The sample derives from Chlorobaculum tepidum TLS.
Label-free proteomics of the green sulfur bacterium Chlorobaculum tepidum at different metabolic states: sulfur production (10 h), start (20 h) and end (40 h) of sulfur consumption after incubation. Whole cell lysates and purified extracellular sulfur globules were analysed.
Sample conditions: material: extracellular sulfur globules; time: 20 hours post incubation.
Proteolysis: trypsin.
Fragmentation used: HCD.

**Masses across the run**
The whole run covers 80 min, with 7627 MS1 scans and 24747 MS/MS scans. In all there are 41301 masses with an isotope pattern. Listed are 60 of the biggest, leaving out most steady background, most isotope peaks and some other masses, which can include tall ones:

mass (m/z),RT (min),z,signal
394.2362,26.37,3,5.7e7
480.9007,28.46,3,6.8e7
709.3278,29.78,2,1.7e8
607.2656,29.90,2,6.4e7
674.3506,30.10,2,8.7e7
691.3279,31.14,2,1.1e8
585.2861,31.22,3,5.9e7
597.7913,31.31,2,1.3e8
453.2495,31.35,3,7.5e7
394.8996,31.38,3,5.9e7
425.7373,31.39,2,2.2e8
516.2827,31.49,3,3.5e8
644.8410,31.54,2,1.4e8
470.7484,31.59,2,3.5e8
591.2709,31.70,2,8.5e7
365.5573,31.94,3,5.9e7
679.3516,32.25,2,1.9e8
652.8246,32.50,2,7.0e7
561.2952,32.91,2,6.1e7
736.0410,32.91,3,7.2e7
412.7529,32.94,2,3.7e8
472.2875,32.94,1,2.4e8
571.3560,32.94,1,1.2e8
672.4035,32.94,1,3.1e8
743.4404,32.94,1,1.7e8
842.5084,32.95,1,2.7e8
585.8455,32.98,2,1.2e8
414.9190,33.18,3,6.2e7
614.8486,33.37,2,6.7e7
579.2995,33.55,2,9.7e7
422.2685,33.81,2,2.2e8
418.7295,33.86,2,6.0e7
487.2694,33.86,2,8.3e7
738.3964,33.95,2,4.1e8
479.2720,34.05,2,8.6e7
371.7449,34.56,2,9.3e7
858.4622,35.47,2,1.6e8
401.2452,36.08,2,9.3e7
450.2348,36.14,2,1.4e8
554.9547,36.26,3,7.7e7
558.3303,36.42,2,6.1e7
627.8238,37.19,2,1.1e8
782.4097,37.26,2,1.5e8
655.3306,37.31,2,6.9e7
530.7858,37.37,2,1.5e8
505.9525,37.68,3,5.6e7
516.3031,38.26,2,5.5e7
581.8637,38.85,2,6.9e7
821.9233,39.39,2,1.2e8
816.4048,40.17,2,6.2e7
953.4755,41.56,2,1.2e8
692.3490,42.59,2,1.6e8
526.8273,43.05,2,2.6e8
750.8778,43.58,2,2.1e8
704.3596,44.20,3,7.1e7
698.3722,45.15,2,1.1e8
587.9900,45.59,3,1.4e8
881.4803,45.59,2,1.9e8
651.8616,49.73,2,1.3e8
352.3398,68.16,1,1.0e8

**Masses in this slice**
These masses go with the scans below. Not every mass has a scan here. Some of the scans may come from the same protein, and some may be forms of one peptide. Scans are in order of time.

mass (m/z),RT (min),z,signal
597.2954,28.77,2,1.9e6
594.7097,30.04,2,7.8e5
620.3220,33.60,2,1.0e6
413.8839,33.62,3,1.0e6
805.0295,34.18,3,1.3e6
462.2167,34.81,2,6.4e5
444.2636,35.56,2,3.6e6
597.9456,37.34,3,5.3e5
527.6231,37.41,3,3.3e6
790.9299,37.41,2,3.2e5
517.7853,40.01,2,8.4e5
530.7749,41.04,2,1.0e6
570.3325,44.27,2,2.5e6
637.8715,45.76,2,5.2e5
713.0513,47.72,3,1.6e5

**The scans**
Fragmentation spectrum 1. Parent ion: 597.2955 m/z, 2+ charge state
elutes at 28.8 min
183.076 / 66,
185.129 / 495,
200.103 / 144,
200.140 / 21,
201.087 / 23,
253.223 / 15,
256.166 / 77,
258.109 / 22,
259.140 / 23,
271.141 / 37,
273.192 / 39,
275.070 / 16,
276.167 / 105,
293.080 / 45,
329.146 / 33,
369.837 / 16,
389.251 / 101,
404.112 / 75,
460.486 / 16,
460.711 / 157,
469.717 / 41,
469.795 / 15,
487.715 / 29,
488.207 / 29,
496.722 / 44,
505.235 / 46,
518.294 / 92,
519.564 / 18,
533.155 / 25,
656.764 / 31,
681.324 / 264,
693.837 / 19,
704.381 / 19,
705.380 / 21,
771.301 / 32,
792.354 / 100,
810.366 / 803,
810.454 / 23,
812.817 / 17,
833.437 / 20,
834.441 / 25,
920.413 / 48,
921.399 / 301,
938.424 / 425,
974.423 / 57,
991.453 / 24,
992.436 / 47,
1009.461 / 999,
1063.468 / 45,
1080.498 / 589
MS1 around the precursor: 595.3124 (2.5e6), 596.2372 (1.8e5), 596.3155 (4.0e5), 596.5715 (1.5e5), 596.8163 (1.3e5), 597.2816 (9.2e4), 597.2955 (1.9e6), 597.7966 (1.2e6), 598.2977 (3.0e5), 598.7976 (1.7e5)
Proposed peptide: IAAQEM[Dioxidation]ELTR (strong, 90%)
Annotated peaks:
m/z 185.129: b2
m/z 200.103: internal-AQ
m/z 256.166: b3
m/z 258.109: internal-QE
m/z 259.140: y2-NH3
m/z 271.141: internal-AAQ
m/z 275.070: internal-EM[Dioxidation]-H2O
m/z 276.167: y2
m/z 293.080: internal-EM[Dioxidation]
m/z 329.146: internal-AQE
m/z 389.251: y3
m/z 460.711: y7-H2O^2+
m/z 469.717: y7^2+
m/z 496.722: y8-NH3^2+
m/z 505.235: y8^2+
m/z 518.294: y4
m/z 681.324: y5
m/z 792.354: y6-H2O
m/z 810.366: y6
m/z 920.413: y7-H2O
m/z 921.399: y7-NH3
m/z 938.424: y7
m/z 991.453: y8-H2O
m/z 992.436: y8-NH3
m/z 1009.461: y8
m/z 1063.468: y9-NH3
m/z 1080.498: y9

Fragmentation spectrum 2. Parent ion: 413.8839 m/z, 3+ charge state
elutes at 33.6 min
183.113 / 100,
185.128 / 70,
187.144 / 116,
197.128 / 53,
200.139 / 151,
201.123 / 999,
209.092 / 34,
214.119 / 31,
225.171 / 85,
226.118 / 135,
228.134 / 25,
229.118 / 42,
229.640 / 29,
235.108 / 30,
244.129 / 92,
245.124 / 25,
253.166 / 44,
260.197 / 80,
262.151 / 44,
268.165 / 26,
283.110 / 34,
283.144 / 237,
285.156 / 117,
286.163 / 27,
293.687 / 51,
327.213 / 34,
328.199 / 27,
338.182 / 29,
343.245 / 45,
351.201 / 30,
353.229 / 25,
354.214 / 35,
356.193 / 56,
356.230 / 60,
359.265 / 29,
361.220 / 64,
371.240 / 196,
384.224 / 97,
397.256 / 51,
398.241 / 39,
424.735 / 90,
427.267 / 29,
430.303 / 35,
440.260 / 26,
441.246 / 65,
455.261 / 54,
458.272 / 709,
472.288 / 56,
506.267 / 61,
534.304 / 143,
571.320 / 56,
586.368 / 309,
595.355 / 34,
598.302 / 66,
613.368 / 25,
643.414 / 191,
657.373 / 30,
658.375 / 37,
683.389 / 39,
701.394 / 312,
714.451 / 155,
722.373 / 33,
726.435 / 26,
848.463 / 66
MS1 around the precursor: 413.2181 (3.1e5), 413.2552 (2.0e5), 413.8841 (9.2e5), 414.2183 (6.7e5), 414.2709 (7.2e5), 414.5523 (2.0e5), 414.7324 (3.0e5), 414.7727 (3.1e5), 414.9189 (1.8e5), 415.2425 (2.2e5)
Proposed peptide: DIYFDKPVSR (very strong, 99%)
Annotated peaks:
m/z 197.128: internal-PV
m/z 201.123: a2
m/z 229.118: b2
m/z 229.640: y4^2+
m/z 244.129: internal-DK
m/z 245.124: y2-NH3
m/z 262.151: y2
m/z 293.687: y5^2+
m/z 351.201: y6^2+
m/z 361.220: y3
m/z 424.735: y7^2+
m/z 440.260: y4-H2O
m/z 441.246: y4-NH3
m/z 458.272: y4
m/z 506.267: y8^2+
m/z 586.368: y5
m/z 683.389: y6-H2O
m/z 701.394: y6
m/z 848.463: y7

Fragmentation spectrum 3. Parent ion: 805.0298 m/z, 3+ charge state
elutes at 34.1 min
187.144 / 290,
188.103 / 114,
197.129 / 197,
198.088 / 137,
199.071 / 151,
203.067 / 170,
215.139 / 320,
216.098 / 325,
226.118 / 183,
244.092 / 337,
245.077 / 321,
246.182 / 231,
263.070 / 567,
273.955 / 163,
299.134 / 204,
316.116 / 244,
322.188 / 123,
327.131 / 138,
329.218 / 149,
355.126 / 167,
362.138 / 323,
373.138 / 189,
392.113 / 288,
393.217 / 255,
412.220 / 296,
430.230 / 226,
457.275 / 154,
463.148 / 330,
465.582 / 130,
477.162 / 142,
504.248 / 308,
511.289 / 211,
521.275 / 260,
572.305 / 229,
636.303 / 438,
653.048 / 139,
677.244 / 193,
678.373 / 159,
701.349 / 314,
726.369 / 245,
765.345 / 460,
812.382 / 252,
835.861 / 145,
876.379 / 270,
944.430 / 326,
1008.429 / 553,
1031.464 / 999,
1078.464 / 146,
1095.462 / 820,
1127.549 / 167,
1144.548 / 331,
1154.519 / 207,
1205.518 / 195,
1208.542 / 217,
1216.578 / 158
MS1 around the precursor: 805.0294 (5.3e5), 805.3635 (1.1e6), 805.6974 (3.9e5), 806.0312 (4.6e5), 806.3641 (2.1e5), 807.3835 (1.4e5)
Proposed peptide: LTNTVDVM[Oxidation]DEAISDQEDQM[Oxidation]VK (very strong, 99%)
Annotated peaks:
m/z 187.144: a2
m/z 188.103: internal-TN-CO
m/z 197.129: b2-H2O
m/z 198.088: internal-TN-H2O
m/z 203.067: internal-SD
m/z 215.139: b2
m/z 216.098: internal-TN
m/z 244.092: internal-DQ
m/z 245.077: internal-DE
m/z 246.182: y2
m/z 263.070: internal-M[Oxidation]D
m/z 316.116: internal-DEA
m/z 329.218: y3-CH4SO
m/z 355.126: internal-DQE-H2O
m/z 362.138: internal-DVM[Oxidation]
m/z 373.138: internal-DQE
m/z 392.113: internal-M[Oxidation]DE
m/z 393.217: y3
m/z 412.220: b4-H2O
m/z 430.230: b4
m/z 457.275: y4-CH4SO
m/z 463.148: internal-M[Oxidation]DEA
m/z 477.162: internal-DVM[Oxidation]D
m/z 504.248: y4-NH3
m/z 511.289: b5-H2O
m/z 521.275: y4
m/z 572.305: y5-CH4SO
m/z 636.303: y5
m/z 701.349: y6-CH4SO
m/z 726.369: b7-NH3
m/z 765.345: y6
m/z 876.379: y7-NH3
m/z 944.430: y8-CH4SO
m/z 1008.429: y8
m/z 1031.464: y9-CH4SO
m/z 1095.462: y9
m/z 1144.548: y10-CH4SO
m/z 1208.542: y10

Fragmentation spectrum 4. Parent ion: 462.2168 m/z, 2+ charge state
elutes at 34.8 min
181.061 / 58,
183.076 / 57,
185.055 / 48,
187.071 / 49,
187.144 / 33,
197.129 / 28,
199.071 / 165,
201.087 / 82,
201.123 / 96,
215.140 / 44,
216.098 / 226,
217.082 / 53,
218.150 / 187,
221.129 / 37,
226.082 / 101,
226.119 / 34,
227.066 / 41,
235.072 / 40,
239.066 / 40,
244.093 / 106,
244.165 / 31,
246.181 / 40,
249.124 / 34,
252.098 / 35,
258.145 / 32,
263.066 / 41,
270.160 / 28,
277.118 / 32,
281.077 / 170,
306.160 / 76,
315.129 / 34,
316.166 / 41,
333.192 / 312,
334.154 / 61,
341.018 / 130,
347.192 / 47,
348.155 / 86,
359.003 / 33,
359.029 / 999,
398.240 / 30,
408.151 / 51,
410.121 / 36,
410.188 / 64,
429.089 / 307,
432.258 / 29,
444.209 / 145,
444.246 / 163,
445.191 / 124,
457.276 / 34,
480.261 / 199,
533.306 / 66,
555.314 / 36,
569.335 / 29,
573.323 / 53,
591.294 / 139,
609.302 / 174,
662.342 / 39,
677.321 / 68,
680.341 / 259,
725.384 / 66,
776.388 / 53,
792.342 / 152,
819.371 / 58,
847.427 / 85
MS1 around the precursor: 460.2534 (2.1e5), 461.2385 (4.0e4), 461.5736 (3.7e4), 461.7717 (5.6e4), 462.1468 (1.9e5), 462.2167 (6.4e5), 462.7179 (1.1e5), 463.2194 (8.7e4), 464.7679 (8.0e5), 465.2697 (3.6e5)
Proposed peptide: NEAEFWK (strong, 95%)
Annotated peaks:
m/z 216.098: a2
m/z 226.082: b2-H2O
m/z 227.066: b2-NH3
m/z 244.093: b2
m/z 315.129: b3
m/z 316.166: y2-NH3
m/z 333.192: y2
m/z 348.155: internal-AEF
m/z 480.261: y3
m/z 591.294: y4-H2O
m/z 609.302: y4
m/z 680.341: y5

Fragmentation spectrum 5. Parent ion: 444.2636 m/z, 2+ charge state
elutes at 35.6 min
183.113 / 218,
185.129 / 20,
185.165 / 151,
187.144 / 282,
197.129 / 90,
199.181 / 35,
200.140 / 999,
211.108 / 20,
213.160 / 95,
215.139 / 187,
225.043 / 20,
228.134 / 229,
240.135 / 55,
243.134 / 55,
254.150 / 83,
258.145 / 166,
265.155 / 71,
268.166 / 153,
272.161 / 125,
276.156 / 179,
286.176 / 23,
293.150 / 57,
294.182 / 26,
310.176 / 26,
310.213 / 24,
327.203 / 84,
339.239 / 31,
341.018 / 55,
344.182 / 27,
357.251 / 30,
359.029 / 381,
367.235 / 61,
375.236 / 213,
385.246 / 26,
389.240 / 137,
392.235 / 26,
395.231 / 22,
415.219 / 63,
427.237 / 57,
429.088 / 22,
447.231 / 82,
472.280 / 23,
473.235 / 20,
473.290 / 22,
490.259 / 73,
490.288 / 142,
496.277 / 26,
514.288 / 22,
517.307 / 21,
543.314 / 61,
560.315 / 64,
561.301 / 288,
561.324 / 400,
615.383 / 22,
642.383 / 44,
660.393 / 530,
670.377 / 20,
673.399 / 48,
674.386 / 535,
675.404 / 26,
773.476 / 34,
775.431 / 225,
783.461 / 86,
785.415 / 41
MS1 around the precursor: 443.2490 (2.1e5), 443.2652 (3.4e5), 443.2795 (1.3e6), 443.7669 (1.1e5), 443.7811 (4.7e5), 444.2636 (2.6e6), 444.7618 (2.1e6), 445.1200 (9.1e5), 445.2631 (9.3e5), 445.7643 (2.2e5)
Proposed peptide: NLVATLEK (very strong, 99%)
Annotated peaks:
m/z 185.165: internal-LV-CO
m/z 187.144: internal-TL-CO
m/z 197.129: internal-TL-H2O
m/z 200.140: a2
m/z 211.108: b2-NH3
m/z 213.160: internal-LV
m/z 215.139: internal-TL
m/z 228.134: b2
m/z 243.134: internal-LE
m/z 258.145: y2-H2O
m/z 268.166: internal-ATL-H2O
m/z 272.161: y5-H2O^2+
m/z 276.156: y2
m/z 286.176: internal-ATL
m/z 310.176: b3-NH3
m/z 327.203: b3
m/z 344.182: internal-TLE
m/z 385.246: internal-LVAT
m/z 389.240: y3
m/z 415.219: internal-ATLE
m/z 472.280: y4-H2O
m/z 490.288: y4
m/z 543.314: y5-H2O
m/z 561.324: y5
m/z 642.383: y6-H2O
m/z 660.393: y6
m/z 773.476: y7

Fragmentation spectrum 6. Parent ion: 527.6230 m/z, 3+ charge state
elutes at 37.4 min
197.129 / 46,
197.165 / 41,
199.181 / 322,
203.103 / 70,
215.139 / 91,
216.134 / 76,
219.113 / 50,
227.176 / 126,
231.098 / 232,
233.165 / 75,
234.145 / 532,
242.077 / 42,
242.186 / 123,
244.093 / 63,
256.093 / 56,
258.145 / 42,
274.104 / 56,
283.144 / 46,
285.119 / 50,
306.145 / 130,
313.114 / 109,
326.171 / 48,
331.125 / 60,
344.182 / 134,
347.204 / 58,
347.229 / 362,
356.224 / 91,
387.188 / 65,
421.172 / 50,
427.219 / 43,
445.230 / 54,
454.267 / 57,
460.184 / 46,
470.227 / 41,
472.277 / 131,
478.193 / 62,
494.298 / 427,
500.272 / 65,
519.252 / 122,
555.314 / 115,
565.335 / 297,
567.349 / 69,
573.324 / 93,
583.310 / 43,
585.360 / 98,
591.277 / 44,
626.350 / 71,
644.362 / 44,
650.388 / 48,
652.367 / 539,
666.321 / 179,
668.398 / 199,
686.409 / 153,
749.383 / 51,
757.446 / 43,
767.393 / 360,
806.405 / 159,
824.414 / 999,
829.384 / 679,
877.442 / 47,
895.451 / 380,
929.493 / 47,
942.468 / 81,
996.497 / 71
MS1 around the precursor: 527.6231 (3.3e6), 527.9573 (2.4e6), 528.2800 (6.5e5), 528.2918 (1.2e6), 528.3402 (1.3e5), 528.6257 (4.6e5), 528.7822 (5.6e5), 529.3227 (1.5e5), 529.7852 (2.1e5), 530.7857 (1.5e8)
Proposed peptide: LKTELTAGDSAFLSK (very strong, 99%)
Annotated peaks:
m/z 197.129: internal-LT-H2O
m/z 203.103: internal-TE-CO
m/z 215.139: internal-LT
m/z 216.134: y2-H2O
m/z 219.113: internal-AF
m/z 231.098: internal-TE
m/z 234.145: y2
m/z 242.186: b2
m/z 244.093: internal-AGD
m/z 256.093: internal-DSA-H2O
m/z 274.104: internal-DSA
m/z 306.145: internal-SAF
m/z 326.171: internal-TEL-H2O
m/z 331.125: internal-AGDS
m/z 344.182: internal-TEL
m/z 347.229: y3
m/z 421.172: internal-DSAF
m/z 445.230: internal-TELT
m/z 454.267: b4-H2O
m/z 472.277: b4
m/z 494.298: y4
m/z 565.335: y5
m/z 567.349: b5-H2O
m/z 585.360: b5
m/z 652.367: y6
m/z 668.398: b6-H2O
m/z 686.409: b6
m/z 749.383: y7-H2O
m/z 757.446: b7
m/z 767.393: y7
m/z 806.405: y8-H2O
m/z 824.414: y8
m/z 877.442: y9-H2O
m/z 895.451: y9
m/z 929.493: b9
m/z 996.497: y10

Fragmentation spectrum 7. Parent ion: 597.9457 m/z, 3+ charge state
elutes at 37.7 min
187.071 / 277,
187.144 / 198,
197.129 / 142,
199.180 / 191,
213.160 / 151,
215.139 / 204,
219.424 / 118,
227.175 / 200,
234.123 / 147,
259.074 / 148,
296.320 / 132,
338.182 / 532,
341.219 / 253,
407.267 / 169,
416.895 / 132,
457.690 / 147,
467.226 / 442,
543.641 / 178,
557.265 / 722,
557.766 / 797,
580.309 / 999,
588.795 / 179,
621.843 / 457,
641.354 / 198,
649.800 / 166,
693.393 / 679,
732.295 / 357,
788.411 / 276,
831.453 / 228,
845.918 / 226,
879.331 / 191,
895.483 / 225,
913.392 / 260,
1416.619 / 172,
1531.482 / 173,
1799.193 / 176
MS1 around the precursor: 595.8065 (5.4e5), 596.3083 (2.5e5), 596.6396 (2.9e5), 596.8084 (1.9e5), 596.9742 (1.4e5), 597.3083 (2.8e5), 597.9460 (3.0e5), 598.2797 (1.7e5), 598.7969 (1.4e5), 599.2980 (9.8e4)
Proposed peptide: EDYRDAM[Oxidation]TTLLEYR (strong, 90%)
Annotated peaks:
m/z 338.182: y2
m/z 467.226: y3
m/z 580.309: y4
m/z 693.393: y5
m/z 732.295: b6-H2O
m/z 879.331: b7-H2O
m/z 895.483: y7

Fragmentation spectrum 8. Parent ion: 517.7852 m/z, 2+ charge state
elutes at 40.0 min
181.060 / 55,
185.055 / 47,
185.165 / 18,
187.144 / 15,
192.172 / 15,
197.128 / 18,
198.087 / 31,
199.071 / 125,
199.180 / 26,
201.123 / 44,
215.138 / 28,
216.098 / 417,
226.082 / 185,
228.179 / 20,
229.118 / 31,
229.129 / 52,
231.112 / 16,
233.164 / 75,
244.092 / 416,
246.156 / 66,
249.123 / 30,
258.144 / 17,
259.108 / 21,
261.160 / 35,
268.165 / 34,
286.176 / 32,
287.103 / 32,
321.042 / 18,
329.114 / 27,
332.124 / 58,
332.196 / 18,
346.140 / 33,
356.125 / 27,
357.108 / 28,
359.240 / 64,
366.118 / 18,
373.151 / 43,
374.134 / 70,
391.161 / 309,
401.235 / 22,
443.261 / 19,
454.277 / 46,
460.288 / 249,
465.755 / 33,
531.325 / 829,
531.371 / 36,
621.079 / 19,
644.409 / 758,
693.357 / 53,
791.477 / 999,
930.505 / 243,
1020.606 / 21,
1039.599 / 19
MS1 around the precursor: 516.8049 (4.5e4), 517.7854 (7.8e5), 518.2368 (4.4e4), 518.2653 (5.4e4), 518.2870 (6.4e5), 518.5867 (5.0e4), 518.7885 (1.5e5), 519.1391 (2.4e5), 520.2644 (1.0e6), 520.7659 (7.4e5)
Proposed peptide: NEFLATIAR (very strong, 99%)
Annotated peaks:
m/z 187.144: internal-TI-CO
m/z 197.128: internal-TI-H2O
m/z 215.138: internal-TI
m/z 216.098: a2
m/z 226.082: b2-H2O
m/z 229.129: y2-NH3
m/z 233.164: internal-FL-CO
m/z 244.092: b2
m/z 246.156: y2
m/z 261.160: internal-FL
m/z 268.165: internal-LAT-H2O
m/z 286.176: internal-LAT
m/z 332.196: internal-FLA
m/z 359.240: y3
m/z 373.151: b3-H2O
m/z 374.134: b3-NH3
m/z 391.161: b3
m/z 443.261: y4-NH3
m/z 460.288: y4
m/z 531.325: y5
m/z 644.409: y6
m/z 791.477: y7

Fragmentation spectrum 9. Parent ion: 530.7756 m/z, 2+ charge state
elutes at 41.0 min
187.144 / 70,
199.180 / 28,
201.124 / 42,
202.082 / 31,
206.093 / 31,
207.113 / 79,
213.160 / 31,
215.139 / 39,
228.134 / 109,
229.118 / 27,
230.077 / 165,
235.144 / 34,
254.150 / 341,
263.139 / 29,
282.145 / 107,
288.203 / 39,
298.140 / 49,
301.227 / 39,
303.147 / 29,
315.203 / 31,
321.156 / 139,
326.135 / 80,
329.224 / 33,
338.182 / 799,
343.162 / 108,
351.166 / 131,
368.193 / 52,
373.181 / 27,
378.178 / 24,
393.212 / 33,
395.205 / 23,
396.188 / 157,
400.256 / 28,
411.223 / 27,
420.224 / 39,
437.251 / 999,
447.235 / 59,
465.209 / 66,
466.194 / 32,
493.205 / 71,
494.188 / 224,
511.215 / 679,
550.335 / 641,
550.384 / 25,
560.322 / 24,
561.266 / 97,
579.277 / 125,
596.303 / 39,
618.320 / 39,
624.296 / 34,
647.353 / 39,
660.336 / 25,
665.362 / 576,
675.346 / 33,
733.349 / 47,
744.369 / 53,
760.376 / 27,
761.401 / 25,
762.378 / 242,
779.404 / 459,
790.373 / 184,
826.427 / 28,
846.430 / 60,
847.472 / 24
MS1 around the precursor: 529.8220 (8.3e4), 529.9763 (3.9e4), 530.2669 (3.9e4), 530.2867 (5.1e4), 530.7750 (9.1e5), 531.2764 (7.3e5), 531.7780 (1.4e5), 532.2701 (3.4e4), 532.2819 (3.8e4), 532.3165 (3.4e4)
Proposed peptide: [Gln->pyro-Glu]-QGINDIVYR (very strong, 99%)
Annotated peaks:
m/z 201.124: internal-DI-CO
m/z 202.082: internal-ND-CO
m/z 213.160: internal-IV
m/z 228.134: internal-IN
m/z 229.118: internal-DI
m/z 230.077: internal-ND
m/z 235.144: internal-VY-CO
m/z 254.150: a3
m/z 263.139: internal-VY
m/z 282.145: b3
m/z 321.156: y2-NH3
m/z 338.182: y2
m/z 343.162: internal-IND
m/z 368.193: a4
m/z 378.178: b4-H2O
m/z 396.188: b4
m/z 420.224: y3-NH3
m/z 437.251: y3
m/z 493.205: b5-H2O
m/z 494.188: b5-NH3
m/z 511.215: b5
m/z 550.335: y4
m/z 596.303: a6
m/z 624.296: b6
m/z 647.353: y5-H2O
m/z 665.362: y5
m/z 761.401: y6-H2O
m/z 762.378: y6-NH3
m/z 779.404: y6

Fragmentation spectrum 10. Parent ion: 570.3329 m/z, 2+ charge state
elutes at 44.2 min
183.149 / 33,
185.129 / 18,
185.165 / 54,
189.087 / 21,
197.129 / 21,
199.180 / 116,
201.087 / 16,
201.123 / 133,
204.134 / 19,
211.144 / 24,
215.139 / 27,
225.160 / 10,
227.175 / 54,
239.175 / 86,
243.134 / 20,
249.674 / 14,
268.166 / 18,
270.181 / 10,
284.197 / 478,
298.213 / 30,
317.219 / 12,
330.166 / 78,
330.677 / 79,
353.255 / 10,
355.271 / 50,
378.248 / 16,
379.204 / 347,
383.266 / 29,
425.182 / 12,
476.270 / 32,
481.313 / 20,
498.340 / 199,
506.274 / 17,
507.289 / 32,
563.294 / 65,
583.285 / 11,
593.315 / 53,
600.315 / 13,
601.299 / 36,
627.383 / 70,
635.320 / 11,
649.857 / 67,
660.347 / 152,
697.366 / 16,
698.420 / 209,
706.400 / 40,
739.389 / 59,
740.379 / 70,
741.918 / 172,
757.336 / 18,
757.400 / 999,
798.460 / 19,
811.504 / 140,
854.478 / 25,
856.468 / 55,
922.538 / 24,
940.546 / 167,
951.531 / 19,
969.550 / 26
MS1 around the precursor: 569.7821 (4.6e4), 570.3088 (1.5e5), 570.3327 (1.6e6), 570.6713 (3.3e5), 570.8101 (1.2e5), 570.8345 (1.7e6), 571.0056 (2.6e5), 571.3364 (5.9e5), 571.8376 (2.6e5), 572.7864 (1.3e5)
Proposed peptide: GILVPPGPFSR (very strong, 99%)
Annotated peaks:
m/z 197.129: internal-VP
m/z 199.180: internal-IL-CO
m/z 227.175: internal-IL
m/z 284.197: b3
m/z 330.677: y6^2+
m/z 355.271: a4
m/z 379.204: y7^2+
m/z 383.266: b4
m/z 476.270: y9-H2O^2+
m/z 506.274: y4
m/z 563.294: y5
m/z 583.285: internal-PPGPFS
m/z 660.347: y6
m/z 739.389: y7-H2O
m/z 740.379: y7-NH3
m/z 757.400: y7
m/z 856.468: y8
m/z 969.550: y9

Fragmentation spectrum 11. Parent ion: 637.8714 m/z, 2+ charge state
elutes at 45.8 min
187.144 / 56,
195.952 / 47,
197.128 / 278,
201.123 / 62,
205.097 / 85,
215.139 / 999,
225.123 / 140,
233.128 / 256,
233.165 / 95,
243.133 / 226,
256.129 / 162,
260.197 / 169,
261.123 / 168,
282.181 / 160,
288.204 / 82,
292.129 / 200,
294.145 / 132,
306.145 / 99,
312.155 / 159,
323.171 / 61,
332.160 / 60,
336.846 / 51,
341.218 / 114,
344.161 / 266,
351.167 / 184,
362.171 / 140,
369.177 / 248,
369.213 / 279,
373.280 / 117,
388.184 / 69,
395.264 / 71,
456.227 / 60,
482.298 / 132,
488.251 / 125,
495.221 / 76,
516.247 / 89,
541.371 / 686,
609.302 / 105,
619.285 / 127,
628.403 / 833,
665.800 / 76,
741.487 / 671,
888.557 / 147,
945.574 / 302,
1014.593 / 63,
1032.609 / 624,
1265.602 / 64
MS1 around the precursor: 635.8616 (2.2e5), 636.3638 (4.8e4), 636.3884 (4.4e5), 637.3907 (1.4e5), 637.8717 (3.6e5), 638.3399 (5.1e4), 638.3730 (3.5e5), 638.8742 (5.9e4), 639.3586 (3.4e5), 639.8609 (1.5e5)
Proposed peptide: ELSGFISPAIIK (very strong, 99%)
Annotated peaks:
m/z 201.123: internal-LS
m/z 205.097: internal-GF
m/z 215.139: a2
m/z 225.123: b2-H2O
m/z 243.133: b2
m/z 256.129: internal-SPA
m/z 260.197: y2
m/z 282.181: internal-PAI
m/z 292.129: internal-SGF
m/z 312.155: b3-H2O
m/z 369.177: b4-H2O
m/z 369.213: internal-ISPA
m/z 373.280: y3
m/z 395.264: internal-PAII
m/z 516.247: b5-H2O
m/z 541.371: y5
m/z 628.403: y6
m/z 741.487: y7
m/z 888.557: y8
m/z 945.574: y9
m/z 1014.593: y10-H2O
m/z 1032.609: y10

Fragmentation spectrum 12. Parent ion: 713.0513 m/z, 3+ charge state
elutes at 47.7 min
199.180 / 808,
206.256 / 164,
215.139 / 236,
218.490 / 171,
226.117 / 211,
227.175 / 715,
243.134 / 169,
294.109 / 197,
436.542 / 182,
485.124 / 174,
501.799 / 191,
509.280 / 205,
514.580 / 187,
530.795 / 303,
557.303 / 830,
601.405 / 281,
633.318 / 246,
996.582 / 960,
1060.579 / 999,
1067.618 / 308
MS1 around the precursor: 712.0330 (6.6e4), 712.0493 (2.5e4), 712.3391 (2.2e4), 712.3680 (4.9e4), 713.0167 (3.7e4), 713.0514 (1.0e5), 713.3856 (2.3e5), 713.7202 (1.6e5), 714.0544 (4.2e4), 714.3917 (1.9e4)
Proposed peptide: IIIETFAAM[Oxidation]APNTM[Oxidation]TVLLR (weak, 60%)
Annotated peaks:
m/z 199.180: a2
m/z 215.139: internal-IE-CO
m/z 227.175: b2
m/z 243.134: internal-IE
m/z 530.795: y9^2+
m/z 557.303: y10-H2O^2+
m/z 601.405: y5
m/z 996.582: y9-CH4SO
m/z 1060.579: y9
m/z 1067.618: y10-CH4SO

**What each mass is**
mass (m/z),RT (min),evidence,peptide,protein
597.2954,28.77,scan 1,IAAQEM[Dioxidation]ELTR,Transcriptional regulator (Q8KC55)
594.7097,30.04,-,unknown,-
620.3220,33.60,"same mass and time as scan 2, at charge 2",DIYFDKPVSR,Lipoprotein (Q8KD76)
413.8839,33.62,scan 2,DIYFDKPVSR,Lipoprotein (Q8KD76)
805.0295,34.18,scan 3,LTNTVDVM[Oxidation]DEAISDQEDQM[Oxidation]VK,Lipoprotein (Q8KD76)
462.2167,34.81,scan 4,NEAEFWK,Lipoprotein (Q8KD76)
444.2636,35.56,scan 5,NLVATLEK,Lipoprotein (Q8KD76)
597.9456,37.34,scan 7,EDYRDAM[Oxidation]TTLLEYR,Transcriptional regulator (Q8KC55)
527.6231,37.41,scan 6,LKTELTAGDSAFLSK,Transcriptional regulator (Q8KC55)
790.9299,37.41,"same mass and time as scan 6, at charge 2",LKTELTAGDSAFLSK,Transcriptional regulator (Q8KC55)
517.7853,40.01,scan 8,NEFLATIAR,Transcriptional regulator (Q8KC55)
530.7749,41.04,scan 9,[Gln->pyro-Glu]-QGINDIVYR,Transcriptional regulator (Q8KC55)
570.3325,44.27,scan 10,GILVPPGPFSR,Lipoprotein (Q8KD76)
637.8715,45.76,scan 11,ELSGFISPAIIK,precorrin-2 dehydrogenase (Q8KAC4)
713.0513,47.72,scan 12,IIIETFAAM[Oxidation]APNTM[Oxidation]TVLLR (uncertain),"Transcriptional regulator (Q8KC55), if the peptide is right"

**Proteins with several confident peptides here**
- Scans 1, 6, 7, 8 and 9: 5 peptides of Transcriptional regulator (CT1571, Q8KC55). These scans cover residues 94-102, 140-153, 174-182, 270-279 and 328-342 of its 412 residues. Scan 12 may belong here too.
- Scans 2, 3, 4, 5 and 10: 5 peptides of Lipoprotein (CT1178, Q8KD76). These scans cover residues 103-110, 157-177, 192-202, 229-238 and 265-271 of its 281 residues.